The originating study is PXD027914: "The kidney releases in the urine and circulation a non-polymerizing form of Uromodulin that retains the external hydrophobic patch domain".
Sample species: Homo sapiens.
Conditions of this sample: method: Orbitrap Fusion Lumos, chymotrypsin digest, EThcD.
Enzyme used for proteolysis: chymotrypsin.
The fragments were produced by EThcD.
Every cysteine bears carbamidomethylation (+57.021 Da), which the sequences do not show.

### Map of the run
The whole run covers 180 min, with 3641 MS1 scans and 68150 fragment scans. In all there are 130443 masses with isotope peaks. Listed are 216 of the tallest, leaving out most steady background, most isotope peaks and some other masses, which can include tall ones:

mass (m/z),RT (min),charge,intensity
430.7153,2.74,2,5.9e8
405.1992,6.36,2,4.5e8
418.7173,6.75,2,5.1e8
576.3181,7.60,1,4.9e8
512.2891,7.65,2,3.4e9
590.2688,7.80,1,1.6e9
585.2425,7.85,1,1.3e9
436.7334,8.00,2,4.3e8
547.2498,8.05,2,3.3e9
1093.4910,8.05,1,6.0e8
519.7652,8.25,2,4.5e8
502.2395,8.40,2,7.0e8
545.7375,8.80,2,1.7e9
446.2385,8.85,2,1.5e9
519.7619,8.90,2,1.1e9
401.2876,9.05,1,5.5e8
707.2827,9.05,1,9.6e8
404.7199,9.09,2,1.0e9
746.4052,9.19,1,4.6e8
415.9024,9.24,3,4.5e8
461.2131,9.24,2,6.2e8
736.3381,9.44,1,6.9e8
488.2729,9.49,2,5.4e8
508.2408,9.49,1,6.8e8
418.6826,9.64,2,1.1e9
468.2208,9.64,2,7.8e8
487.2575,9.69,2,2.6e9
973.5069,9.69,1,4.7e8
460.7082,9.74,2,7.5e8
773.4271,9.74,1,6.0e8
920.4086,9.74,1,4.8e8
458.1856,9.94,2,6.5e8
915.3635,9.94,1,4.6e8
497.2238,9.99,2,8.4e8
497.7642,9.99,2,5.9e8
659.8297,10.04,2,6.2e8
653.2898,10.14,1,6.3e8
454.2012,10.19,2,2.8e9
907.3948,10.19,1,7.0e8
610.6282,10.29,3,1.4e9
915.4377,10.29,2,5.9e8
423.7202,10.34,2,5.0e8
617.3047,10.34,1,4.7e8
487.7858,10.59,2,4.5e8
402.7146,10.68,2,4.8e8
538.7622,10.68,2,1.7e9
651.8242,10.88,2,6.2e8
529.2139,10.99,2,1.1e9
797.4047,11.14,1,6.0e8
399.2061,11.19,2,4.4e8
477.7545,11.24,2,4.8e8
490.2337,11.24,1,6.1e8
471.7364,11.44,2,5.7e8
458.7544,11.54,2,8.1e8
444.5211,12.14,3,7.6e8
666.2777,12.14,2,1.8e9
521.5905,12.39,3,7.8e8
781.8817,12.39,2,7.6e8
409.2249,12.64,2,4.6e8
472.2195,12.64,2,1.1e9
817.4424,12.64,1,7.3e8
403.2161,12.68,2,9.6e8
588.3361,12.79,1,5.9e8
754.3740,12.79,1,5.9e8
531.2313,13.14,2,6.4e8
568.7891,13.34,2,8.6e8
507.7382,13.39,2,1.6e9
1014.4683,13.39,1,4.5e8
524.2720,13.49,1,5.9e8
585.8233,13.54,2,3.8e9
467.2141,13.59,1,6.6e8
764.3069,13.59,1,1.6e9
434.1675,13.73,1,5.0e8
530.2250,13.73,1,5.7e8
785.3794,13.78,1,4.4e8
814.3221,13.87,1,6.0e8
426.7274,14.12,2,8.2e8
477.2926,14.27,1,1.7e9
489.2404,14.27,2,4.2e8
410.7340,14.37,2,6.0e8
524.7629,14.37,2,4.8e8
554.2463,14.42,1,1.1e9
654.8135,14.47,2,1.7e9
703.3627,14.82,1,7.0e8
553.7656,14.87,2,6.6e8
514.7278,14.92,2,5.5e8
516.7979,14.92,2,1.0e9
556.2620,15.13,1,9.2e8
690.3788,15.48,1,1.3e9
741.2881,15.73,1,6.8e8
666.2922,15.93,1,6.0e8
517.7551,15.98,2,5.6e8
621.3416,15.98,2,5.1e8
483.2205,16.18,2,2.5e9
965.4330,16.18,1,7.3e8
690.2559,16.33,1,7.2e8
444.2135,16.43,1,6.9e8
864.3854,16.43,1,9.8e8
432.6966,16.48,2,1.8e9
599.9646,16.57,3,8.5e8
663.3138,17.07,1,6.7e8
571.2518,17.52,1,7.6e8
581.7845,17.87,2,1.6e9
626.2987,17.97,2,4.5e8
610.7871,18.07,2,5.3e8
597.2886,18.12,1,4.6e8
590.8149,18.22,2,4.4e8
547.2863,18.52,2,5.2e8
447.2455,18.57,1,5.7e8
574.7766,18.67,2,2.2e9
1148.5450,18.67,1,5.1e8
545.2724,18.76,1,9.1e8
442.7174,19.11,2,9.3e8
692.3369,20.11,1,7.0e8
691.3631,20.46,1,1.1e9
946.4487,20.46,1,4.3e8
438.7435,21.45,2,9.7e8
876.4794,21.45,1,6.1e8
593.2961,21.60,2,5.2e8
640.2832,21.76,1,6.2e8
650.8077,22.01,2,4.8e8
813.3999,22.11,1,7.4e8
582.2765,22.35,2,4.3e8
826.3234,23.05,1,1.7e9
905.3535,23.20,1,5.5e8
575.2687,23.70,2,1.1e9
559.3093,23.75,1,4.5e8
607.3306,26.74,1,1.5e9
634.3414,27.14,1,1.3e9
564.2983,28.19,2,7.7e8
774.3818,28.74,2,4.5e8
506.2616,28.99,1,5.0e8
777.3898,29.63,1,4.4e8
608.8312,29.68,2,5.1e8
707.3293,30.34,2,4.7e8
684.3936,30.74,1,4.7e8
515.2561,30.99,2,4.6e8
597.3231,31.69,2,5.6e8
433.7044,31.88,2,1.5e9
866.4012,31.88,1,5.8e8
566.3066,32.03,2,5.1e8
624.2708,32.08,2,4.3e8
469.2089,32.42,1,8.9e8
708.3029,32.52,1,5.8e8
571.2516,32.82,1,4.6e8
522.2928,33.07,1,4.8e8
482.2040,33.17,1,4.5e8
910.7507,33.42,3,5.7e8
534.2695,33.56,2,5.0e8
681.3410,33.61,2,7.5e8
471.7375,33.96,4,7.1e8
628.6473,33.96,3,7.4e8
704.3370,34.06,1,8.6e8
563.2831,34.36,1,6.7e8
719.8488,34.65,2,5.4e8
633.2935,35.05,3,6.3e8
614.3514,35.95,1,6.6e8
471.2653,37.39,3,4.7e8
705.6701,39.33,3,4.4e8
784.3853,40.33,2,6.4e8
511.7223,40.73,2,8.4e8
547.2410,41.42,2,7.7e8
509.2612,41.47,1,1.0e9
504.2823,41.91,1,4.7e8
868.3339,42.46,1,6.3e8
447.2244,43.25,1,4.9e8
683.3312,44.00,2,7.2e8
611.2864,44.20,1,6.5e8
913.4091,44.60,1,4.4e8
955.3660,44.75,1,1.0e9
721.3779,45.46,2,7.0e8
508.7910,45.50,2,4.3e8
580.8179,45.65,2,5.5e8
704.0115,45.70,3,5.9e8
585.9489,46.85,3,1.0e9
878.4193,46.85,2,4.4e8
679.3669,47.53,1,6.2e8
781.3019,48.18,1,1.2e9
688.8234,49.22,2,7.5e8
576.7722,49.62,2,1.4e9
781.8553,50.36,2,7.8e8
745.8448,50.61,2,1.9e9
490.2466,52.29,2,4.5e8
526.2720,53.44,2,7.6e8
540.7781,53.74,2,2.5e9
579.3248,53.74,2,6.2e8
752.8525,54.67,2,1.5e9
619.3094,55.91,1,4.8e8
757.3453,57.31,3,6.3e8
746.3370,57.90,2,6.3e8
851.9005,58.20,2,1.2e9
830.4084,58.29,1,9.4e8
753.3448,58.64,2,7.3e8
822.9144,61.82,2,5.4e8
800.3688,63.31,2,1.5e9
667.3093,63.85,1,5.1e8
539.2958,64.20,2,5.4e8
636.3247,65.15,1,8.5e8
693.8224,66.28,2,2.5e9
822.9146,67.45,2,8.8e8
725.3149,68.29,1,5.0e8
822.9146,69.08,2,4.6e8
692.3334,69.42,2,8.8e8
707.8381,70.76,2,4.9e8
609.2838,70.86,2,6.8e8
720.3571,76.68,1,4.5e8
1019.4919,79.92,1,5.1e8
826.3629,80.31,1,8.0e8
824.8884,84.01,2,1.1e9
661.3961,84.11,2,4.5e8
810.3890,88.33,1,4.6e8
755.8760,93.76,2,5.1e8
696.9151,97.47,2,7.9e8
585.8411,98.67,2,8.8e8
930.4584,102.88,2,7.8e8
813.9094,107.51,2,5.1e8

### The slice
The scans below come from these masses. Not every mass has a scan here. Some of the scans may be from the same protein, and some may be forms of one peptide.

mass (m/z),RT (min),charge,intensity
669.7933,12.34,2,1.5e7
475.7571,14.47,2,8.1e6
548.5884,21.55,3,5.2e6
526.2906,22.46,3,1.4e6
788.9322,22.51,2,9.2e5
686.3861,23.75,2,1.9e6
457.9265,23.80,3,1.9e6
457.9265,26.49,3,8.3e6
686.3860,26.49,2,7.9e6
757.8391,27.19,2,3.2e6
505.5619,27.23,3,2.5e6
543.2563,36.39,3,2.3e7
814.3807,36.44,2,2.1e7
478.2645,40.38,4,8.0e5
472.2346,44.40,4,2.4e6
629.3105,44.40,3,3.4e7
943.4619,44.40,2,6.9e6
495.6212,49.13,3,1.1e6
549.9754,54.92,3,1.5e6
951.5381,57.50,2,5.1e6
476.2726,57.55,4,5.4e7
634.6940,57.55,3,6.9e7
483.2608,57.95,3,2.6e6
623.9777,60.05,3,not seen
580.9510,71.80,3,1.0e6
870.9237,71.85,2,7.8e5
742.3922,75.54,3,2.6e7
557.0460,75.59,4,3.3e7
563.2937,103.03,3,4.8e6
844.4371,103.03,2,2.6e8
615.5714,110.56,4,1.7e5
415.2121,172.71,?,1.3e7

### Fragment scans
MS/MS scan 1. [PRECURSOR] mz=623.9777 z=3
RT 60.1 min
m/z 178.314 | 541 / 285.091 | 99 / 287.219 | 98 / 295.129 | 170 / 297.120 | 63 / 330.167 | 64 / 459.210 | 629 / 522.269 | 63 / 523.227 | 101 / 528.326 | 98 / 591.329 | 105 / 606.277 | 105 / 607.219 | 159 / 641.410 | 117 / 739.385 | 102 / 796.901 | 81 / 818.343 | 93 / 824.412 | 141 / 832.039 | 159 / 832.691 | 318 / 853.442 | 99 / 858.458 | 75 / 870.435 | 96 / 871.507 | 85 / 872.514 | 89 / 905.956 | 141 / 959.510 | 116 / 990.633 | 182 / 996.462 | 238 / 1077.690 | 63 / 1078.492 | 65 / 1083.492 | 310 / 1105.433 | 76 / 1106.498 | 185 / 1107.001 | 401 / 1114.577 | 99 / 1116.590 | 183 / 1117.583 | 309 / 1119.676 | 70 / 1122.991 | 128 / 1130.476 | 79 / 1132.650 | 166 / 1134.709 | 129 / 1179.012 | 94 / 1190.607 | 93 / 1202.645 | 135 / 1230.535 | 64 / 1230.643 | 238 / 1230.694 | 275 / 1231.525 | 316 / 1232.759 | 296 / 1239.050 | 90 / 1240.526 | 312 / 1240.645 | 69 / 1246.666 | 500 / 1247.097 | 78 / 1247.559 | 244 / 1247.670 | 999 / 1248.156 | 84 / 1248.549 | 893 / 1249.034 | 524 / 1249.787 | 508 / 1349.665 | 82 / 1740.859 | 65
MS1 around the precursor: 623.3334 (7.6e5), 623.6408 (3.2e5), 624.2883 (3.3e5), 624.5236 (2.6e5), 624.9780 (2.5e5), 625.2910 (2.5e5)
Fragment ions: {"522.269": "z4", "870.435": "z14^2", "591.329": "c5", "1349.665": "c11", "739.385": "c12^2 +K", "796.901": "c13^2 +D", "853.442": "c14^2 +L", "1740.859": "z14+H", "523.227": "b9-H2O^2"}
Best candidate: NSIMKCDVDIRKDLY, good

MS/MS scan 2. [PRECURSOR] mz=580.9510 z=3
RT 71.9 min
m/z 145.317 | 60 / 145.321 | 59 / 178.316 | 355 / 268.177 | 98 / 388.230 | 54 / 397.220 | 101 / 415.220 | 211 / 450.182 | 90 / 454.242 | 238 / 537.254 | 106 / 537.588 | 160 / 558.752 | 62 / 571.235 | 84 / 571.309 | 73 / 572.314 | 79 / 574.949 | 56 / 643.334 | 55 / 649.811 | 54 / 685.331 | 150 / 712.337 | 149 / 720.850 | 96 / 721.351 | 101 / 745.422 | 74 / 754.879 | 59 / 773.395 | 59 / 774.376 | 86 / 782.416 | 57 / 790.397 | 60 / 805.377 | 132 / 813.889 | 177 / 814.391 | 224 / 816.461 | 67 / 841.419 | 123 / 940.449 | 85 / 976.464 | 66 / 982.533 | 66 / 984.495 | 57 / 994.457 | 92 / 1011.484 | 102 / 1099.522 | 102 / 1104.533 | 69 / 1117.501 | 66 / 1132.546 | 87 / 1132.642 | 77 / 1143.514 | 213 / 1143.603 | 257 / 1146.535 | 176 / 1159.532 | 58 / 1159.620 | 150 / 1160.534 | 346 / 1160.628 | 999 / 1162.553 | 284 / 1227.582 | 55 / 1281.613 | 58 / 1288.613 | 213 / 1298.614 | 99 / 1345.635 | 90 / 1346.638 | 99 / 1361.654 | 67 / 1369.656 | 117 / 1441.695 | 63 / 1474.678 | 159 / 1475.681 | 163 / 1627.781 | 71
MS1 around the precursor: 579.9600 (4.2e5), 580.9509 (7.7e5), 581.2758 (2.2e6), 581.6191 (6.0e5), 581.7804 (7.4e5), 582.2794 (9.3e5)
Fragment ions: {"774.376": "y7", "976.464": "y9 +MA", "1361.654": "y13", "643.334": "z6", "1288.613": "z12", "1345.635": "z13 +G", "1474.678": "z14 +E", "712.337": "b14^2", "805.377": "b15^2 +W", "268.177": "c2 +LH", "397.220": "c3 +E", "454.242": "c4 +G", "782.416": "c7 +KAE", "984.495": "c9 +MA", "1099.522": "c10 +D", "1227.582": "c11 +Q", "1298.614": "c12 +A", "649.811": "c12^2", "1369.656": "c13 +A", "685.331": "c13^2", "720.850": "c14^2 +A", "813.889": "c15^2 +W", "1346.638": "z13+H", "1475.681": "z14+H", "574.949": "p-H2O^3", "721.351": "c14^2+i", "814.391": "c15^2+i"}
Best candidate: LHEGKAEMADQAAAWL, firm

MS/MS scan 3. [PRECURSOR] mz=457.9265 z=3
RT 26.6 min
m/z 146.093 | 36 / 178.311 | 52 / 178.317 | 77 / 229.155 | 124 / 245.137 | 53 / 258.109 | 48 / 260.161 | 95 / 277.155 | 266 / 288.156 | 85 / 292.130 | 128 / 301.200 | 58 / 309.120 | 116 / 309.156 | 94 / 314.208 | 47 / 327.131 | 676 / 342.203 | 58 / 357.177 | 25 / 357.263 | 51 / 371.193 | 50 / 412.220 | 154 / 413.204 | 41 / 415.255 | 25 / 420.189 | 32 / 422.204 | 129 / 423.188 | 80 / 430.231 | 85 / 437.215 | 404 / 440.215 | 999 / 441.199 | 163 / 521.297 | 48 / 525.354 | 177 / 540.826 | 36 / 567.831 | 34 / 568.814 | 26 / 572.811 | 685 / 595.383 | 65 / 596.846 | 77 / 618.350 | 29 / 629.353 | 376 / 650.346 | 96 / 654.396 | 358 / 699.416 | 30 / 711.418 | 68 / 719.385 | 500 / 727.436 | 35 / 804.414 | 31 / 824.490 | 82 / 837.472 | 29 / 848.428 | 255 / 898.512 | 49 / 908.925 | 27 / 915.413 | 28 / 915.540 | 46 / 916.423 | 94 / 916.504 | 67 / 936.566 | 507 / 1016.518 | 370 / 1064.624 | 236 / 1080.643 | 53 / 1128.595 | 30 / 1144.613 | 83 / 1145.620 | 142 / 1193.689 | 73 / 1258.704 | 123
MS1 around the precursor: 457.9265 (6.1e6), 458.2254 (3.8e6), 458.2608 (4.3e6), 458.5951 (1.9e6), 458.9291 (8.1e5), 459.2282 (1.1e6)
Fragment ions: {"727.436": "y7", "824.490": "y8 +P", "1080.643": "y10 +QK", "540.826": "y10^2", "654.396": "z6", "711.418": "z7 +G", "936.566": "z9 +KP", "1064.624": "z10 +Q", "596.846": "z11^2 +Q", "292.130": "b2 +YQ", "420.189": "b3 +Q", "309.156": "c2 +YQ", "437.215": "c3 +Q", "719.385": "c6 +KPG", "1144.613": "c10", "572.811": "c10^2", "629.353": "c11^2 +L", "1193.689": "z11+H"}
Best candidate: YQQKPGKAPELL, firm

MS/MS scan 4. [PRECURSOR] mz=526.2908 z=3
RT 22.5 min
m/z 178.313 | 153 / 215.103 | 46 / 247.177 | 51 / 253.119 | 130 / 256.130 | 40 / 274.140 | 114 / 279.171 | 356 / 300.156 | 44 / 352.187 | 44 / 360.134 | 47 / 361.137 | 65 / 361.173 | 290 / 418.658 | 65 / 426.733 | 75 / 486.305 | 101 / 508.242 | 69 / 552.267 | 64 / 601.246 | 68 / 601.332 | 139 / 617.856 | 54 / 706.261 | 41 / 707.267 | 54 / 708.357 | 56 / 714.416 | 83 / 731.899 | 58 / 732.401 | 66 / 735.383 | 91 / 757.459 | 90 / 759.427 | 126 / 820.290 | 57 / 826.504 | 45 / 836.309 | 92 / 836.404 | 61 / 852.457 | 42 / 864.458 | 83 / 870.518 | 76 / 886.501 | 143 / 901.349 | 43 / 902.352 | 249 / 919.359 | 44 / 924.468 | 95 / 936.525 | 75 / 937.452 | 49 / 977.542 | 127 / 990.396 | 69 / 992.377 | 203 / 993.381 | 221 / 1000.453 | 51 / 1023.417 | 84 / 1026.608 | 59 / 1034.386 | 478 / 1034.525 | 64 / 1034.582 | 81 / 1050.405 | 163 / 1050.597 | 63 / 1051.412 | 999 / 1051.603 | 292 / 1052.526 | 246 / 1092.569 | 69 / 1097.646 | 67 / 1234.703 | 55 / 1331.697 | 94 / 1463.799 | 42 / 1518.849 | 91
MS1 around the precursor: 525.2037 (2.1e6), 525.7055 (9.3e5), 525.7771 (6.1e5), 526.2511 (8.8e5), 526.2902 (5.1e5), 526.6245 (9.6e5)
Fragment ions: {"552.267": "z5", "708.357": "z7 +GV", "864.458": "z8 +R", "977.542": "z9 +L", "1092.569": "z10 +D", "247.177": "c2 +TK", "486.305": "c5 +APA", "601.332": "c6 +D", "714.416": "c7 +L", "870.518": "c8 +R", "1026.608": "c10 +GV", "1097.646": "c11 +A", "1234.703": "c12 +H", "617.856": "c12^2", "731.899": "c14^2 +NN", "732.401": "c14^2+i"}
Best candidate: TKAPADLRGVAHNNL, firm

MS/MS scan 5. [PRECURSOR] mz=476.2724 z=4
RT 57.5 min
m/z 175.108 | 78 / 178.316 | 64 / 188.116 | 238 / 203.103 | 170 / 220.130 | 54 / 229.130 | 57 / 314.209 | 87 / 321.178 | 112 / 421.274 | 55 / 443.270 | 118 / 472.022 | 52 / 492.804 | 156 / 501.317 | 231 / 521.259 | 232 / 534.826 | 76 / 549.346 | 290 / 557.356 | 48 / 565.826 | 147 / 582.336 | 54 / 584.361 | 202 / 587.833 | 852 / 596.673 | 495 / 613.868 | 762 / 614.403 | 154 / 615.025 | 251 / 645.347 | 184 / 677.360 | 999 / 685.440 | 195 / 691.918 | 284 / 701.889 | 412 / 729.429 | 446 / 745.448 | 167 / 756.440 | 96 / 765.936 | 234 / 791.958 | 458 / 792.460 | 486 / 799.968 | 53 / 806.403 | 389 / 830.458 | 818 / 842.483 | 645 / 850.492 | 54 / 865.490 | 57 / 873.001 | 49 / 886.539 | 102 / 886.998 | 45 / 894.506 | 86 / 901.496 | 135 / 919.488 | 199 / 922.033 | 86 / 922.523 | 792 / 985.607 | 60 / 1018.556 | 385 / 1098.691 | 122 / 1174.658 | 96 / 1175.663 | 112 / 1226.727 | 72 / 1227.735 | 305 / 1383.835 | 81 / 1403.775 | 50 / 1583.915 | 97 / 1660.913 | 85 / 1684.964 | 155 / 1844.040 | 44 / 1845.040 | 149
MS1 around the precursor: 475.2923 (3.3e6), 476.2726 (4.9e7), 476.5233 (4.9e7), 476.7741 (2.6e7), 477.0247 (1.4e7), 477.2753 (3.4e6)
Fragment ions: {"745.448": "y6", "557.356": "y9^2 +IVR", "799.968": "y13^2", "850.492": "y14^2 +T", "501.317": "z4", "614.403": "z5 +I", "729.429": "z6 +D", "443.270": "z7^2 +R", "492.804": "z8^2 +V", "549.346": "z9^2 +I", "1226.727": "z10 +E", "613.868": "z10^2", "691.918": "z11^2 +R", "756.440": "z12^2 +E", "791.958": "z13^2 +A", "842.483": "z14^2 +T", "203.103": "b2 +TT", "220.130": "c2 +TT", "321.178": "c3 +T", "521.259": "c5 +AE", "677.360": "c6 +R", "806.403": "c7 +E", "919.488": "c8 +I", "1018.556": "c9 +V", "1174.658": "c10 +R", "587.833": "c10^2", "645.347": "c11^2 +D", "701.889": "c12^2 +I", "765.936": "c13^2 +K", "830.458": "c14^2 +E", "894.506": "c15^2 +K", "596.673": "c15^3", "886.539": "z7+H", "985.607": "z8+H", "1098.691": "z9+H", "1227.735": "z10+H", "1383.835": "z11+H", "1583.915": "z13+H", "1684.964": "z14+H", "175.108": "a2", "472.022": "p-NH3^4", "792.460": "z13^2+i", "1175.663": "c10+i"}
Best candidate: TTTAEREIVRDIKEKL, firm

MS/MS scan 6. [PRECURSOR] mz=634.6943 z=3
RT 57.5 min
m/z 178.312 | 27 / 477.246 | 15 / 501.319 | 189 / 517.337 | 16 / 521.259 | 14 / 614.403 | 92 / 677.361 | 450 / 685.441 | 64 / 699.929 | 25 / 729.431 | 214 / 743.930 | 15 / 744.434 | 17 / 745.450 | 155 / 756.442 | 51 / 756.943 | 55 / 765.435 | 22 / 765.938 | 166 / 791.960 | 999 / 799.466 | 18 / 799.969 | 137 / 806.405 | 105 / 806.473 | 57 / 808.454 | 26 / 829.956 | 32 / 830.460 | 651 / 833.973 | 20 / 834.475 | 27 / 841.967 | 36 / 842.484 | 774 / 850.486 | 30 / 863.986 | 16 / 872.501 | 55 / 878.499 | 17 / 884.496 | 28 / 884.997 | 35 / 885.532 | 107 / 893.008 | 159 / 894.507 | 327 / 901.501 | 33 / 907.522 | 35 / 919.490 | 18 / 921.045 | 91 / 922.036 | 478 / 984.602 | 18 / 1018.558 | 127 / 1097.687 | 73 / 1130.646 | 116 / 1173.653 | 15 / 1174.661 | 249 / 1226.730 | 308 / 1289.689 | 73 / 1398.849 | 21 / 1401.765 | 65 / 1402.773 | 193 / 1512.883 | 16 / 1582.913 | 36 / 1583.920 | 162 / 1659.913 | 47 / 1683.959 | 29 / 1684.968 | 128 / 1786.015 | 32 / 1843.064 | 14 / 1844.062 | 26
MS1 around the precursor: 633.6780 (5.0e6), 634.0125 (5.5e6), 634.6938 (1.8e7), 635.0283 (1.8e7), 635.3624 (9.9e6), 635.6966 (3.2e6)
The same neutral mass as scan 5, at another charge and at about the same time. Recurring here: scan 5's y14^2, z4, z5, z6, z10, z12^2, z13^2 and z14^2.
Fragment ions: {"517.337": "y4", "745.450": "y6 +DI", "1398.849": "y11", "699.929": "y11^2", "799.969": "y13^2 +AE", "850.486": "y14^2 +T", "501.319": "z4", "614.403": "z5 +I", "729.431": "z6 +D", "885.532": "z7 +R", "984.602": "z8 +V", "1097.687": "z9 +I", "1226.730": "z10 +E", "756.442": "z12^2 +ER", "1582.913": "z13 +A", "791.960": "z13^2", "1683.959": "z14 +T", "842.484": "z14^2", "893.008": "z15^2 +T", "521.259": "c5", "677.361": "c6 +R", "806.405": "c7 +E", "919.490": "c8 +I", "1018.558": "c9 +V", "1174.661": "c10 +R", "1289.689": "c11 +D", "1402.773": "c12 +I", "765.938": "c13^2 +K", "1659.913": "c14 +E", "830.460": "c14^2", "894.507": "c15^2 +K", "1512.883": "z12+H", "1583.920": "z13+H", "1684.968": "z14+H", "1786.015": "z15+H", "1173.653": "c10-H", "1401.765": "c12-H", "756.943": "z12^2+i"}
Best candidate: TTTAEREIVRDIKEKL, firm

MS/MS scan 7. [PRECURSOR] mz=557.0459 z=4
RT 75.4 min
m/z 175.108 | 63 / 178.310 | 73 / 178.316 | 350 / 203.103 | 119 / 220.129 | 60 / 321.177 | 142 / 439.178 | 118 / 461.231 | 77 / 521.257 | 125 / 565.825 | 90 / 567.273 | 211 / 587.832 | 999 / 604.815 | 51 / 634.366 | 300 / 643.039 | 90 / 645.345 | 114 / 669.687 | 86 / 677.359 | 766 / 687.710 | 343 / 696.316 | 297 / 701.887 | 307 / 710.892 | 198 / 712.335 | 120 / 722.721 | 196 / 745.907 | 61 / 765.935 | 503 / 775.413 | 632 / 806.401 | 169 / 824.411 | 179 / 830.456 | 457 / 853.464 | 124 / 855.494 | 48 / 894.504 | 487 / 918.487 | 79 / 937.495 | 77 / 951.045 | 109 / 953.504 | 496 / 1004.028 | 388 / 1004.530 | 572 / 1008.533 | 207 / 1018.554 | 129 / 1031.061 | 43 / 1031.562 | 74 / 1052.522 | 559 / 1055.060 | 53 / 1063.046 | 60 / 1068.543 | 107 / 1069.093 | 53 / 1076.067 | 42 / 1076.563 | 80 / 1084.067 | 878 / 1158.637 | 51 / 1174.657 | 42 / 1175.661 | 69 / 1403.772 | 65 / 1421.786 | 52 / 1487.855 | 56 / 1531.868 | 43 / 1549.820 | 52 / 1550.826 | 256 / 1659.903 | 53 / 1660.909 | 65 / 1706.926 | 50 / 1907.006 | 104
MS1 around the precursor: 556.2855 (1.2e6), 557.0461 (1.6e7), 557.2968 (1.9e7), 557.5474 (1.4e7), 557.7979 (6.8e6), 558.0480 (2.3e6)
Relative to scan 6, this peptide measures about 323.09 Da heavier. Recurring here: scan 6's c6, c7, c9, c10, c13^2, c14, c14^2 and c15^2. Moved by the same mass: scan 6's y6 to 1068.543 (y8 here), z4 to 824.411 (z6 here), z5 to 937.495 (z7 here), z6 to 1052.522 (z8 here), z10 to 1549.820 (z12 here).
Fragment ions: {"712.335": "y5", "1068.543": "y8 +DIK", "439.178": "z3 +LCY", "567.273": "z4 +K", "696.316": "z5 +E", "824.411": "z6 +K", "937.495": "z7 +I", "1052.522": "z8 +D", "604.815": "z9^2 +R", "710.892": "z11^2 +IV", "1549.820": "z12 +E", "775.413": "z12^2", "853.464": "z13^2 +R", "1004.028": "z16^2 +TAE", "669.687": "z16^3", "203.103": "b2 +TT", "220.129": "c2 +TT", "321.177": "c3 +T", "521.257": "c5 +AE", "677.359": "c6 +R", "806.401": "c7 +E", "1018.554": "c9 +IV", "1174.657": "c10 +R", "587.832": "c10^2", "645.345": "c11^2 +D", "701.887": "c12^2 +I", "765.935": "c13^2 +K", "1659.903": "c14 +E", "830.456": "c14^2", "894.504": "c15^2 +K", "951.045": "c16^2 +L", "634.366": "c16^3", "1031.061": "c17^2 +C", "687.710": "c17^3", "1421.786": "z11+H", "1550.826": "z12+H", "1706.926": "z13+H", "1907.006": "z15+H", "175.108": "a2", "1004.530": "z16^2+i", "1031.562": "c17^2+i", "1660.909": "c14+i"}
Best candidate: TTTAEREIVRDIKEKLCY, firm

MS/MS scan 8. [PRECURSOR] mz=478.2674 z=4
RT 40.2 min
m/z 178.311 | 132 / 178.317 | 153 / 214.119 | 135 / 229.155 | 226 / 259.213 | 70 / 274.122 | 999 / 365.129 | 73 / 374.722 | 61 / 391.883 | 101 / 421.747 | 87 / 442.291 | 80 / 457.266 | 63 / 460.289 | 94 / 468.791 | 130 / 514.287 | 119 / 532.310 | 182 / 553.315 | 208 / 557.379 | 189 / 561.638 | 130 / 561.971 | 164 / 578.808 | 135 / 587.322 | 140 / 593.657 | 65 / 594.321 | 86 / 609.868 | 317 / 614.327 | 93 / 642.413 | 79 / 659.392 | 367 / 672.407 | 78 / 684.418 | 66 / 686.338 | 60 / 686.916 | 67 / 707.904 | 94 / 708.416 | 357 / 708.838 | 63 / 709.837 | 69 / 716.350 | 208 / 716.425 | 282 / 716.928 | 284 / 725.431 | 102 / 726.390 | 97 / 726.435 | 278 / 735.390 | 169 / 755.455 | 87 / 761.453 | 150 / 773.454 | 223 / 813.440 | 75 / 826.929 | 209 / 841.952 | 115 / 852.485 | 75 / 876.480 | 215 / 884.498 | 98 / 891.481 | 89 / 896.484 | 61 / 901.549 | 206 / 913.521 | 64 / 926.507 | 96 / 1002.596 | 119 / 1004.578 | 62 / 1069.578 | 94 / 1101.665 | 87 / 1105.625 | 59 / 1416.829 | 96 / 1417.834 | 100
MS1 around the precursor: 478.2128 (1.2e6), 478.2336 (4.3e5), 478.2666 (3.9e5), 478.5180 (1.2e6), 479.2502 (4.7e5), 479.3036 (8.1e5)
Fragment ions: {"442.291": "z4", "684.418": "z6 +LE", "755.455": "z7 +A", "884.498": "z8 +E", "1069.578": "z10 +AN", "726.390": "z13^2 +RPE", "826.929": "z15^2 +NS", "594.321": "z16^3 +K", "593.657": "b16^3", "259.213": "c2 +IK", "460.289": "c4 +NS", "421.747": "c7^2 +RPE", "913.521": "c8 +A", "457.266": "c8^2", "514.287": "c9^2 +N", "578.808": "c10^2 +E", "614.327": "c11^2 +A", "735.390": "c13^2 +LE", "813.440": "c14^2 +R", "841.952": "c15^2 +G", "561.638": "c15^3", "561.971": "c15^3+i"}
Best candidate: IKNSRPEANEALERGLL, firm

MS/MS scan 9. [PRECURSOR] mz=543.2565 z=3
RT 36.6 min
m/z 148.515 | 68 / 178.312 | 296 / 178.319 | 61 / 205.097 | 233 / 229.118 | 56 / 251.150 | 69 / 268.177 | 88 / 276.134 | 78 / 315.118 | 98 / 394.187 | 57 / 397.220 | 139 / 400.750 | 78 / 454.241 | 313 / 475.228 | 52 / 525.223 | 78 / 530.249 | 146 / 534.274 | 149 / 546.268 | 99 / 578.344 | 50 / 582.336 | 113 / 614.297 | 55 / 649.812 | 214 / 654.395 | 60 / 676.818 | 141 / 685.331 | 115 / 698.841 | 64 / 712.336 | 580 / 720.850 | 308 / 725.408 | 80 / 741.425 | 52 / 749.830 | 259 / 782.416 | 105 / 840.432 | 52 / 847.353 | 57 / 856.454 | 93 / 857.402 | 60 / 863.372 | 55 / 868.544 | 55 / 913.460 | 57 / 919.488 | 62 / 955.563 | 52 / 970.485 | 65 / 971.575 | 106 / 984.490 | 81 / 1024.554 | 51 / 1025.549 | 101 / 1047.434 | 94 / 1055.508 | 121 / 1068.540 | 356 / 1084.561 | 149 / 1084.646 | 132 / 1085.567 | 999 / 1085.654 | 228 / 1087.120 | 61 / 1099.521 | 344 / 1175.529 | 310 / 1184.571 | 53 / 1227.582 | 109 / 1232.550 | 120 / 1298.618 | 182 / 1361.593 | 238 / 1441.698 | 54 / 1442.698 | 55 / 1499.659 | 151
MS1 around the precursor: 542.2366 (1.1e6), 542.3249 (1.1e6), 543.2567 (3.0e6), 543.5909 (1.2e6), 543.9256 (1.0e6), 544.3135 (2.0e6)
Against scan 2, this peptide measures about 113.08 Da lighter. The peaks in common include that scan's c7, c9, c10, c11, c12, c12^2, c13^2 and c14^2. Shifted by that mass: that scan's y9 to 863.372 (y8 here), z6 to 530.249 (z5 here), z12 to 1175.529 (z11 here), z13 to 1232.550 (z12 here), z14 to 1361.593 (z13 here).
Fragment ions: {"205.097": "y1 +W", "276.134": "y2 +A", "546.268": "y5 +QAA", "863.372": "y8 +MAD", "530.249": "z5", "847.353": "z8 +MAD", "1047.434": "z10 +AE", "1175.529": "z11 +K", "1232.550": "z12 +G", "1361.593": "z13 +E", "749.830": "z14^2 +H", "251.150": "b2 +LH", "676.818": "b13^2", "712.336": "b14^2 +A", "268.177": "c2 +LH", "397.220": "c3 +E", "454.241": "c4 +G", "582.336": "c5 +K", "782.416": "c7 +AE", "913.460": "c8 +M", "984.490": "c9 +A", "1099.521": "c10 +D", "1227.582": "c11 +Q", "614.297": "c11^2", "1298.618": "c12 +A", "649.812": "c12^2", "685.331": "c13^2 +A", "720.850": "c14^2 +A", "1499.659": "z14+H", "475.228": "b9-H2O^2"}
Best candidate: LHEGKAEMADQAAAW, firm

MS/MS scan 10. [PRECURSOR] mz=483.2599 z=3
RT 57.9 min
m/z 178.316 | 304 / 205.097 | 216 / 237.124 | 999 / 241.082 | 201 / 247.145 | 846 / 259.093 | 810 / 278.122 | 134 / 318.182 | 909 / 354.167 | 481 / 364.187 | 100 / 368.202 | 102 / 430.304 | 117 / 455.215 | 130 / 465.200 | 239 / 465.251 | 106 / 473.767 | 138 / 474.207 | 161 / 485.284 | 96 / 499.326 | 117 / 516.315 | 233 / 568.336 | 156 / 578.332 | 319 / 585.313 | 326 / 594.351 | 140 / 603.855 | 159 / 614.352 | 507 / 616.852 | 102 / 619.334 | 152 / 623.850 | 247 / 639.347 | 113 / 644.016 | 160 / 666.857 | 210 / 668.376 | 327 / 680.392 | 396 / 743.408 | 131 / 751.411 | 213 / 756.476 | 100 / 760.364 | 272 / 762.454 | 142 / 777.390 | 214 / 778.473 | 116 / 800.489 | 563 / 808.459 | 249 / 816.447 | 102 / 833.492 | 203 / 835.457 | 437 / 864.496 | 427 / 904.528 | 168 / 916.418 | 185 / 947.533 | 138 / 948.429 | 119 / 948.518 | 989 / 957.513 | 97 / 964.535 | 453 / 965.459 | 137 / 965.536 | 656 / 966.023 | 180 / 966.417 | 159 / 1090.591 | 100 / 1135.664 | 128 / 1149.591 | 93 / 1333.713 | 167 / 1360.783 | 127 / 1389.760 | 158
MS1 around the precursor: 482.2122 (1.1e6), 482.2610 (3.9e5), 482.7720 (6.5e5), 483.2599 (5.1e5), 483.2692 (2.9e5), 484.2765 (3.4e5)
Fragment ions: -
Best candidate: no reliable match

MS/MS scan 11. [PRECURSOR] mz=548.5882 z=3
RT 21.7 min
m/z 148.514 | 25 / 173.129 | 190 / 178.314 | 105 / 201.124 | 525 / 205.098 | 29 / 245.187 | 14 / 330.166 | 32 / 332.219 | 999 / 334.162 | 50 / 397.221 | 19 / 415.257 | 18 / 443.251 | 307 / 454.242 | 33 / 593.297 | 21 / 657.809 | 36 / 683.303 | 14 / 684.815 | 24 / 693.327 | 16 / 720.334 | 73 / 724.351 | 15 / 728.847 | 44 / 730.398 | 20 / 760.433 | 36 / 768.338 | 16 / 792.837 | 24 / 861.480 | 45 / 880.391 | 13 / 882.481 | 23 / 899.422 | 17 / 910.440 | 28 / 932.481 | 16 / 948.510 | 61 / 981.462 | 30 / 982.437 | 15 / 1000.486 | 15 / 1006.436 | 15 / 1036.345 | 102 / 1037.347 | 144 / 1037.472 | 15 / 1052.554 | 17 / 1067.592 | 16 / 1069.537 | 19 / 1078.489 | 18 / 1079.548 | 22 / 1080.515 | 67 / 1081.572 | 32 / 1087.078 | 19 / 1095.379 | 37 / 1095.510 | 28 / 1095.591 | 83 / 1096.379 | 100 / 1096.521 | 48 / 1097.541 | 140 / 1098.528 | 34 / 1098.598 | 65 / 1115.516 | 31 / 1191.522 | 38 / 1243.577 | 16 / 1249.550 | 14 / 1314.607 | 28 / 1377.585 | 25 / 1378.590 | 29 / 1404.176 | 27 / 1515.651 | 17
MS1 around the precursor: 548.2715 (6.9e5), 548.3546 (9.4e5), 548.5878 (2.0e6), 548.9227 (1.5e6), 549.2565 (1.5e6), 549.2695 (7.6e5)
Against scan 9, the neutral mass is about 16.00 Da heavier. The peaks in common include that scan's c3, c4 and y1. Shifted by that mass, divided by the ion's charge: scan 9's b13^2 to 684.815, b14^2 to 720.334, c9 to 1000.486, c10 to 1115.516, c11 to 1243.577.
Fragment ions: {"205.098": "y1 +W", "1191.522": "z11", "1377.585": "z13 +EG", "684.815": "b13^2", "720.334": "b14^2 +A", "397.221": "c3 +LHE", "454.242": "c4 +G", "1000.486": "c9", "1115.516": "c10 +D", "1243.577": "c11 +Q", "1314.607": "c12 +A", "657.809": "c12^2", "693.327": "c13^2 +A", "728.847": "c14^2 +A", "1249.550": "z12+H", "1378.590": "z13+H", "1515.651": "z14+H"}
Best candidate: LHEGKAEM[Oxidation]ADQAAAW, good

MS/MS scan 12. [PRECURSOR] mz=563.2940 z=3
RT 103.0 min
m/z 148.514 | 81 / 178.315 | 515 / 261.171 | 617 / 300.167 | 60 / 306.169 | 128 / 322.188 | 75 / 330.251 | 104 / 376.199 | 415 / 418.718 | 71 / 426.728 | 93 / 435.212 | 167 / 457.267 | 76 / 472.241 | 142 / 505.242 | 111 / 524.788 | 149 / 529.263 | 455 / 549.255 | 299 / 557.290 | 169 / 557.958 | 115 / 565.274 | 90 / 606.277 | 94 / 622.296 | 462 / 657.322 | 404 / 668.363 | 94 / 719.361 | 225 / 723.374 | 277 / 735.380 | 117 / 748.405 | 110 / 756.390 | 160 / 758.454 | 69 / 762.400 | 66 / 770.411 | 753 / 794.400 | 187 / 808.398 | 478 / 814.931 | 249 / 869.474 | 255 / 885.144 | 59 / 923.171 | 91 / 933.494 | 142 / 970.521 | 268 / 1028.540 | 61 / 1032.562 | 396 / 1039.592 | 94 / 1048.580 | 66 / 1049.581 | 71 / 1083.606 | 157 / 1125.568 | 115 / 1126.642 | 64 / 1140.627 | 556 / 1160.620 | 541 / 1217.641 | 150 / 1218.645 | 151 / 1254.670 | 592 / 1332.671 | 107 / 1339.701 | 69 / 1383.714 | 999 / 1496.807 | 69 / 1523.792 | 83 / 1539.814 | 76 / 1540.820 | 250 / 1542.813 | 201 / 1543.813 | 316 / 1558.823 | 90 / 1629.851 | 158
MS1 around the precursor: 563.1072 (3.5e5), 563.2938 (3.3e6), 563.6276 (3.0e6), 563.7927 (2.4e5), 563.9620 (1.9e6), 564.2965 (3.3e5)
Fragment ions: {"322.188": "y2 +RF", "565.274": "y4 +NE", "622.296": "y5 +G", "735.380": "y6 +I", "418.718": "y7^2 +T", "1048.580": "y9 +VI", "524.788": "y9^2", "723.374": "y13^2", "1558.823": "y14 +L", "306.169": "z2 +RF", "435.212": "z3 +E", "549.255": "z4 +N", "606.277": "z5 +G", "719.361": "z6 +I", "933.494": "z8 +IT", "1032.562": "z9 +V", "1160.620": "z10 +Q", "1217.641": "z11 +G", "1332.671": "z12 +D", "1542.813": "z14 +LP", "472.241": "c4", "529.263": "c5 +G", "657.322": "c6 +Q", "756.390": "c7 +V", "869.474": "c8 +I", "970.521": "c9 +T", "1083.606": "c10 +I", "1140.627": "c11 +G", "1254.670": "c12 +N", "1383.714": "c13 +E", "1539.814": "c14 +R", "770.411": "c14^2", "1540.820": "y14-H2O", "1218.645": "z11+H", "1543.813": "z14+H", "557.290": "p-H2O^3", "1049.581": "y9+i"}
Best candidate: ELPDGQVITIGNERF, firm

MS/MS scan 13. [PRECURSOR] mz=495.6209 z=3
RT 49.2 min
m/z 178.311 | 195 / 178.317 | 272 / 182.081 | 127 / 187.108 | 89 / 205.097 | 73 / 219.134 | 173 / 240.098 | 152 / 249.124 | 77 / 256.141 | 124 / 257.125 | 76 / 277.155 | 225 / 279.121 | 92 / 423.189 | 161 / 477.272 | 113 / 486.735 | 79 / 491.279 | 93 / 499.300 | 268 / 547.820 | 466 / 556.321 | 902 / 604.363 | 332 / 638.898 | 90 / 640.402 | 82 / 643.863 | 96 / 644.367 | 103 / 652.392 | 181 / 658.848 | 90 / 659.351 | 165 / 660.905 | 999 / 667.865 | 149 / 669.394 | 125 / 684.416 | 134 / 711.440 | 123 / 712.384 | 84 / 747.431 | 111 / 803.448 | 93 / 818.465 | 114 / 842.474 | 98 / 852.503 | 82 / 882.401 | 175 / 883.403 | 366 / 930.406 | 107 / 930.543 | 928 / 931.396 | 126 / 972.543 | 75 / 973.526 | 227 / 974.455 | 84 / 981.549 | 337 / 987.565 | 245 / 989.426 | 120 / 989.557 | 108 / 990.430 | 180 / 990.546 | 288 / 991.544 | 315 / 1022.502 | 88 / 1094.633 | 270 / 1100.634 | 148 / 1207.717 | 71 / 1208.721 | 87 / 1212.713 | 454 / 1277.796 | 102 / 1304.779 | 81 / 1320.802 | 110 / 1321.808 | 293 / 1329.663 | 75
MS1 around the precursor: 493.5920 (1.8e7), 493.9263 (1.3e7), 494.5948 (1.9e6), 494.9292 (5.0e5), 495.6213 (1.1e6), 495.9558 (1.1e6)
Fragment ions: {"182.081": "y1 +Y", "747.431": "y6", "818.465": "y7 +A", "1100.634": "y10 +PGK", "930.543": "z8", "987.565": "z9 +G", "1212.713": "z11 +KP", "257.125": "b2 +QQ", "652.392": "b12^2", "499.300": "c4", "556.321": "c5 +G", "684.416": "c6 +K", "852.503": "c8 +AP", "981.549": "c9 +E", "491.279": "c9^2", "1094.633": "c10 +L", "547.820": "c10^2", "1207.717": "c11 +L", "604.363": "c11^2", "1320.802": "c12 +I", "660.905": "c12^2", "277.155": "y2-H2O", "240.098": "b2-NH3", "1208.721": "c11+i"}
Best candidate: QQKPGKAPELLIY, firm

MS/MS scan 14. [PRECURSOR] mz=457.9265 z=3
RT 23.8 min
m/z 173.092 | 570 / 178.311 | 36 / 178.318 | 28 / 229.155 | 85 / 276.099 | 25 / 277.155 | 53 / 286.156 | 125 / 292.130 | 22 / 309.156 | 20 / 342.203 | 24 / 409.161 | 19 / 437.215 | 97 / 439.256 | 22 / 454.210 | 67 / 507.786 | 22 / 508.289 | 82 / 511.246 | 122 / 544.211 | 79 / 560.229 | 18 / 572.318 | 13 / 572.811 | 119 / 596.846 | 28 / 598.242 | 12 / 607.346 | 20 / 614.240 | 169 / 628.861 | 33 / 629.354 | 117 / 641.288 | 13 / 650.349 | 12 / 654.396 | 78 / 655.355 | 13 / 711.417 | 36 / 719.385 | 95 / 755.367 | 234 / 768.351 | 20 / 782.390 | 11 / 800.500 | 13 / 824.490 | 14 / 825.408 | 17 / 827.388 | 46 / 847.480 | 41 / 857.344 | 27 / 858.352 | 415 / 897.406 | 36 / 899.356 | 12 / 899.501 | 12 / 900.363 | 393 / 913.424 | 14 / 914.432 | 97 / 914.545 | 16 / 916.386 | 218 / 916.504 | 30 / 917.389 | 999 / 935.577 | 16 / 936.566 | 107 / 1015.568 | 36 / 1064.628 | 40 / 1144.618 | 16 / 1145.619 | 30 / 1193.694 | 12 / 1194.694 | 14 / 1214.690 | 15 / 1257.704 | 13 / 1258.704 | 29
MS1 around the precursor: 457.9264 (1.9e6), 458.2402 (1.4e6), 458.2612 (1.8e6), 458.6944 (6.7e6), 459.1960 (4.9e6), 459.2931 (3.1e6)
The same precursor as scan 3, but 3 min earlier. Recurring here: that scan's c10^2, c11^2, y8, z6, z7, z9, z10 and z11^2.
Fragment ions: {"824.490": "y8", "654.396": "z6", "711.417": "z7 +G", "936.566": "z9 +KP", "1064.628": "z10 +Q", "596.846": "z11^2 +Q", "292.130": "b2 +YQ", "309.156": "c2 +YQ", "437.215": "c3 +Q", "719.385": "c6 +KPG", "847.480": "c7 +K", "1015.568": "c9 +AP", "508.289": "c9^2", "1144.618": "c10 +E", "572.811": "c10^2", "1257.704": "c11 +L", "629.354": "c11^2", "1193.694": "z11+H", "1194.694": "z11+H+i"}
Best candidate: YQQKPGKAPELL, firm

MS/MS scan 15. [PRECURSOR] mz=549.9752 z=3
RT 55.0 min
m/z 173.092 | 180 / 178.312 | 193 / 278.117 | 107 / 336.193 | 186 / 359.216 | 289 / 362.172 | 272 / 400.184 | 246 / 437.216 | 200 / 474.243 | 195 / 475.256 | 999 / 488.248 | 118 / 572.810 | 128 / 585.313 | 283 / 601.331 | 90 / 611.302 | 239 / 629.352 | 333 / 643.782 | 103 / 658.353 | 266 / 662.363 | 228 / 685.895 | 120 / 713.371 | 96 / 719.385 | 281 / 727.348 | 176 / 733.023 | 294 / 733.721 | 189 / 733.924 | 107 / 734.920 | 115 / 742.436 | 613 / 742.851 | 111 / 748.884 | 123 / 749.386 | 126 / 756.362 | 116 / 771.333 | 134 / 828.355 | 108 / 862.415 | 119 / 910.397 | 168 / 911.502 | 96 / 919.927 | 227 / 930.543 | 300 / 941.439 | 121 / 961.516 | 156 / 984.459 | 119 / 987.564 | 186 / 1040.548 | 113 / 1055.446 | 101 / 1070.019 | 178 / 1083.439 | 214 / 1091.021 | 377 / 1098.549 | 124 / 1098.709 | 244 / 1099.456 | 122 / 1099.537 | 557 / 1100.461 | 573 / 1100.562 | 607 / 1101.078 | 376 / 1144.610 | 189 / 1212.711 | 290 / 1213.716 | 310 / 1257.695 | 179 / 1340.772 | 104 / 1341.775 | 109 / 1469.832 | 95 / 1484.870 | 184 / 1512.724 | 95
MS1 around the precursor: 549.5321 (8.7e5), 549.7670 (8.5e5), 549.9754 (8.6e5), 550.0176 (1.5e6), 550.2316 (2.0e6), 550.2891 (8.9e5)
Relative to scan 13, this peptide measures about 163.06 Da heavier. Recurring here: scan 13's z8, z9 and z11. Shifted by that mass, divided by the ion's charge: that scan's b12^2 to 733.924 (b13^2 here), c4 to 662.363 (c5 here), c5 to 719.385 (c6 here), c9 to 1144.610 (c10 here), c9^2 to 572.810 (c10^2 here).
Fragment ions: {"930.543": "z8", "987.564": "z9 +G", "1212.711": "z11 +KP", "1340.772": "z12 +Q", "734.920": "z13^2 +Q", "733.924": "b13^2", "437.216": "c3 +YQQ", "662.363": "c5 +KP", "719.385": "c6 +G", "1144.610": "c10", "572.810": "c10^2", "1257.695": "c11 +L", "629.352": "c11^2", "685.895": "c12^2 +L", "742.436": "c13^2 +I", "1213.716": "z11+H", "1341.775": "z12+H", "1469.832": "z13+H"}
Best candidate: YQQKPGKAPELLIY, firm

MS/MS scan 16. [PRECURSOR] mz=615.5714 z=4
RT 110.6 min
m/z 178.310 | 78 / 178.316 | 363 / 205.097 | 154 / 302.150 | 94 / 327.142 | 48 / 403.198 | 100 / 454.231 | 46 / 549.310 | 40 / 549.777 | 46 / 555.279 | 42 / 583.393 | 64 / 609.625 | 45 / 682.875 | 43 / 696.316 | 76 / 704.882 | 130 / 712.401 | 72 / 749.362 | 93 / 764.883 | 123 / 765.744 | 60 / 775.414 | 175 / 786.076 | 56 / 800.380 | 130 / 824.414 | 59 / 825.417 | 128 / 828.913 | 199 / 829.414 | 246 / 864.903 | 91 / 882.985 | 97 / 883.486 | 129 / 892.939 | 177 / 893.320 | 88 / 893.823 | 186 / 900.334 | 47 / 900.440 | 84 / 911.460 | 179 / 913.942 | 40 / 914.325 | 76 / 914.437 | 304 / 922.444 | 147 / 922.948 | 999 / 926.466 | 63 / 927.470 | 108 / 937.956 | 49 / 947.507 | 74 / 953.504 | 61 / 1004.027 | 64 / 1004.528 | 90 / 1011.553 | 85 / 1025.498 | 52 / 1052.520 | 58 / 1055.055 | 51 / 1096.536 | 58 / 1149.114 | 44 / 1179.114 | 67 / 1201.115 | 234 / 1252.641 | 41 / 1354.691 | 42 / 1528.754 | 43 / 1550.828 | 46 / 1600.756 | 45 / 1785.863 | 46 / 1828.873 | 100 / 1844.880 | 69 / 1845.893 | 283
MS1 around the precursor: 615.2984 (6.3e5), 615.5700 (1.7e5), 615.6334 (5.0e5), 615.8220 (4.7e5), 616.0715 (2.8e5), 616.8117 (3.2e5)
Relative to scan 7, the neutral mass is about 234.10 Da heavier. Recurring here: scan 7's z5, z6, z8, z12^2 and z16^2. Moved by the same mass, divided by the ion's charge: scan 7's c2 to 454.231 (c4 here), c3 to 555.279 (c5 here), c6 to 911.460 (c8 here), c10^2 to 704.882 (c12^2 here), c13^2 to 882.985 (c15^2 here).
Fragment ions: {"696.316": "z5", "824.414": "z6 +K", "1052.520": "z8 +DI", "775.414": "z12^2", "1004.027": "z16^2", "786.076": "z19^3 +FTT", "454.231": "c4", "555.279": "c5 +T", "911.460": "c8 +AER", "704.882": "c12^2", "882.985": "c15^2 +DIK", "947.507": "c16^2 +E", "1011.553": "c17^2 +K", "712.401": "c18^3 +L", "765.744": "c19^3 +C", "825.417": "z6+H", "1550.828": "z12+H", "883.486": "c15^2+i", "1004.528": "z16^2+i"}
Best candidate: SFTTTAEREIVRDIKEKLCY, firm

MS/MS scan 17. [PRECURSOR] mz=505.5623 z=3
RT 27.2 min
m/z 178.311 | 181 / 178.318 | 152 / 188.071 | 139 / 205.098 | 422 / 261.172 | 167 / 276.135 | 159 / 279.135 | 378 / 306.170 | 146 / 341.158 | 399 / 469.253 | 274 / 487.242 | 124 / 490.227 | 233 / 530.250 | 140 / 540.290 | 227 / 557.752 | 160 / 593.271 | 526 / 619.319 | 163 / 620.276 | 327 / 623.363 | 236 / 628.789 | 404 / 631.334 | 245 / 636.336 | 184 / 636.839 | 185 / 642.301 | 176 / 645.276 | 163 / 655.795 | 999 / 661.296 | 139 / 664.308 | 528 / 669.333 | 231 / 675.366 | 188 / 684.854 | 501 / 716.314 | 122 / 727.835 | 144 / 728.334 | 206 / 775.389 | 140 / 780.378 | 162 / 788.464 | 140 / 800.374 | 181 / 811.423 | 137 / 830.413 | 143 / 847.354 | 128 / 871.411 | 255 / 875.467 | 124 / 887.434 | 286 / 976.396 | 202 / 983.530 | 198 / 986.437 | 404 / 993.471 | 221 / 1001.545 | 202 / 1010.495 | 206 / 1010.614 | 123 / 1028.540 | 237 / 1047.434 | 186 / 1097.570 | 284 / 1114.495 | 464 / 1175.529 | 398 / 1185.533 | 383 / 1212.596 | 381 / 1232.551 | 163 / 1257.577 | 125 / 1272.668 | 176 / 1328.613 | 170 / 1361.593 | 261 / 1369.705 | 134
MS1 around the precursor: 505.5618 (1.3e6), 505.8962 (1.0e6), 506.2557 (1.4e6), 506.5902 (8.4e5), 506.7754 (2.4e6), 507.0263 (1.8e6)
Compared with scan 9, this peptide measures about 113.08 Da lighter. Shared peaks include that scan's y1, y2, z5, z8, z10, z11, z12 and z13. Moved by the same mass, divided by the ion's charge: that scan's b13^2 to 620.276 (b12^2 here), b14^2 to 655.795 (b13^2 here), c4 to 341.158 (c3 here), c5 to 469.253 (c4 here), c7 to 669.333 (c6 here).
Fragment ions: {"205.098": "y1 +W", "276.135": "y2 +A", "661.296": "y6", "530.250": "z5", "645.276": "z6 +D", "716.314": "z7 +A", "847.354": "z8 +M", "976.396": "z9 +E", "1047.434": "z10 +A", "1175.529": "z11 +K", "1232.551": "z12 +G", "1361.593": "z13 +E", "620.276": "b12^2", "655.795": "b13^2 +A", "341.158": "c3 +HEG", "469.253": "c4 +K", "540.290": "c5 +A", "669.333": "c6 +E", "800.374": "c7 +M", "871.411": "c8 +A", "986.437": "c9 +D", "1114.495": "c10 +Q", "557.752": "c10^2", "1185.533": "c11 +A", "593.271": "c11^2", "628.789": "c12^2 +A", "664.308": "c13^2 +A"}
Best candidate: HEGKAEMADQAAAW, firm

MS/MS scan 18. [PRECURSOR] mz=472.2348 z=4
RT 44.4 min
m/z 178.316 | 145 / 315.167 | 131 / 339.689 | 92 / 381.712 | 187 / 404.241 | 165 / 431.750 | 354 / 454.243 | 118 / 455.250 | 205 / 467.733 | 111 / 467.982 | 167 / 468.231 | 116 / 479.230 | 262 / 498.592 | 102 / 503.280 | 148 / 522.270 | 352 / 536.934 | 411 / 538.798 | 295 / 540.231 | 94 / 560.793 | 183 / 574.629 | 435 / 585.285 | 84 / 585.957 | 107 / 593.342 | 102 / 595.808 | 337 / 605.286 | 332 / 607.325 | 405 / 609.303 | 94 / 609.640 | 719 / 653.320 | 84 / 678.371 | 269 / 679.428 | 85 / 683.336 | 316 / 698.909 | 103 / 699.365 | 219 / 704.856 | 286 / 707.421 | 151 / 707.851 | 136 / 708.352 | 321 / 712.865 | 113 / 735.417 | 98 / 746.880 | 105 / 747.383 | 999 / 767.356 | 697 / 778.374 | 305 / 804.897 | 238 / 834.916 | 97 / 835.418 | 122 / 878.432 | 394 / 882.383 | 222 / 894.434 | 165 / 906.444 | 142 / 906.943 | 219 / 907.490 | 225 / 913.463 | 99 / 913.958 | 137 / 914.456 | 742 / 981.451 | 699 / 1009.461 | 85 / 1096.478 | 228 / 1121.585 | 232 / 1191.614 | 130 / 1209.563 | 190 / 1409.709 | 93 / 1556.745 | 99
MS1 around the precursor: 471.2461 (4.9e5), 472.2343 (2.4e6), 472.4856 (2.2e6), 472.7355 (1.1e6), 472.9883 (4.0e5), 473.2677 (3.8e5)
Compared with scan 1, this peptide measures about 16.00 Da heavier. Shared peaks include scan 1's z4. Shifted by that mass, divided by the ion's charge: that scan's c5 to 607.325, c12^2 to 747.383, c13^2 to 804.897, z14^2 to 878.432.
Fragment ions: {"404.241": "y6^2", "712.865": "y11^2", "522.270": "z4", "678.371": "z5 +R", "339.689": "z5^2", "503.280": "z8^2 +VDI", "560.793": "z9^2 +D", "704.856": "z11^2 +KC", "778.374": "z12^2 +M[Oxidation]", "834.916": "z13^2 +I", "878.432": "z14^2 +S", "585.957": "z14^3", "315.167": "b3 +NSI", "540.231": "b9^2", "479.230": "c4", "607.325": "c5 +K", "767.356": "c6 +C", "882.383": "c7 +D", "981.451": "c8 +V", "1096.478": "c9 +D", "1209.563": "c10 +I", "605.286": "c10^2", "683.336": "c11^2 +R", "747.383": "c12^2 +K", "498.592": "c12^3", "804.897": "c13^2 +D", "536.934": "c13^3", "574.629": "c14^3 +L", "907.490": "z7+H", "1121.585": "z9+H", "1409.709": "z11+H", "1556.745": "z12+H", "467.733": "p-H2O^4", "467.982": "p-NH3^4", "468.231": "p-NH3^4+i", "835.418": "z13^2+i"}
Best candidate: NSIM[Oxidation]KCDVDIRKDLY, firm

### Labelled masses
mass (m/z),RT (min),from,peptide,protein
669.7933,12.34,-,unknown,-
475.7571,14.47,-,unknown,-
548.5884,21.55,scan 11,LHEGKAEM[Oxidation]ADQAAAW,C4B
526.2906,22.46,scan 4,TKAPADLRGVAHNNL,C4B
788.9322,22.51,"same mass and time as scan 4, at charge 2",TKAPADLRGVAHNNL,C4B
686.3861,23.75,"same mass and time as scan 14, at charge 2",YQQKPGKAPELL,IGKV1D-8
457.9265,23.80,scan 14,YQQKPGKAPELL,IGKV1D-8
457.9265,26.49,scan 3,YQQKPGKAPELL,IGKV1D-8
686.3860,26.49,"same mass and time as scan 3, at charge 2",YQQKPGKAPELL,IGKV1D-8
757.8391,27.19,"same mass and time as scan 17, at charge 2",HEGKAEMADQAAAW,C4B
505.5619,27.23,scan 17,HEGKAEMADQAAAW,C4B
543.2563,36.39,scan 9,LHEGKAEMADQAAAW,C4B
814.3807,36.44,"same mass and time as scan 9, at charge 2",LHEGKAEMADQAAAW,C4B
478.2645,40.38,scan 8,IKNSRPEANEALERGLL,CLIC4
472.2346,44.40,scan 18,NSIM[Oxidation]KCDVDIRKDLY,ACTG1 (or a close relative)
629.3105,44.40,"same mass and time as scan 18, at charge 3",NSIM[Oxidation]KCDVDIRKDLY,ACTG1 (or a close relative)
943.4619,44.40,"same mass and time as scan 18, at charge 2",NSIM[Oxidation]KCDVDIRKDLY,ACTG1 (or a close relative)
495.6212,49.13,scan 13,QQKPGKAPELLIY,IGKV1D-8
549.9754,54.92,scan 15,YQQKPGKAPELLIY,IGKV1D-8
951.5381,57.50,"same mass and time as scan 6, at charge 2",TTTAEREIVRDIKEKL,ACTG1 (or a close relative)
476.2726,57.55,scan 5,TTTAEREIVRDIKEKL,ACTG1 (or a close relative)
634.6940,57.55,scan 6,TTTAEREIVRDIKEKL,ACTG1 (or a close relative)
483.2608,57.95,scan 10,unknown,-
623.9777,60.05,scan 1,NSIMKCDVDIRKDLY,ACTG1 (or a close relative)
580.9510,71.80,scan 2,LHEGKAEMADQAAAWL,C4B
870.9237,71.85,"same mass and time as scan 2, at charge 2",LHEGKAEMADQAAAWL,C4B
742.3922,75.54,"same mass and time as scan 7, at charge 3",TTTAEREIVRDIKEKLCY,ACTG1 (or a close relative)
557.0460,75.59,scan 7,TTTAEREIVRDIKEKLCY,ACTG1 (or a close relative)
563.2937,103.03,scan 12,ELPDGQVITIGNERF,ACTG1 (or a close relative)
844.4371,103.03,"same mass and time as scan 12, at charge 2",ELPDGQVITIGNERF,ACTG1 (or a close relative)
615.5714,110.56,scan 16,SFTTTAEREIVRDIKEKLCY,ACTG1 (or a close relative)
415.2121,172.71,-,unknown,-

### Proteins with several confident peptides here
- Scans 1, 5, 6, 7, 12, 16 and 18: 5 peptides of Actin, cytoplasmic 2 (ACTG1, P63261). These scans cover residues 199-218, 241-255 and 280-294 of its 375 residues. Each could also come from a close relative.
- Scans 2, 4, 9, 11 and 17: 4 peptides of Complement C4-B (C4B, P0C0L5). These scans cover residues 1203-1217 and 1274-1289 of its 1744 residues.
- Scans 3, 13, 14 and 15: 3 peptides of Immunoglobulin kappa variable 1D-8 (IGKV1D-8, A0A087WSZ0). These scans cover residues 58-71 of its 117 residues.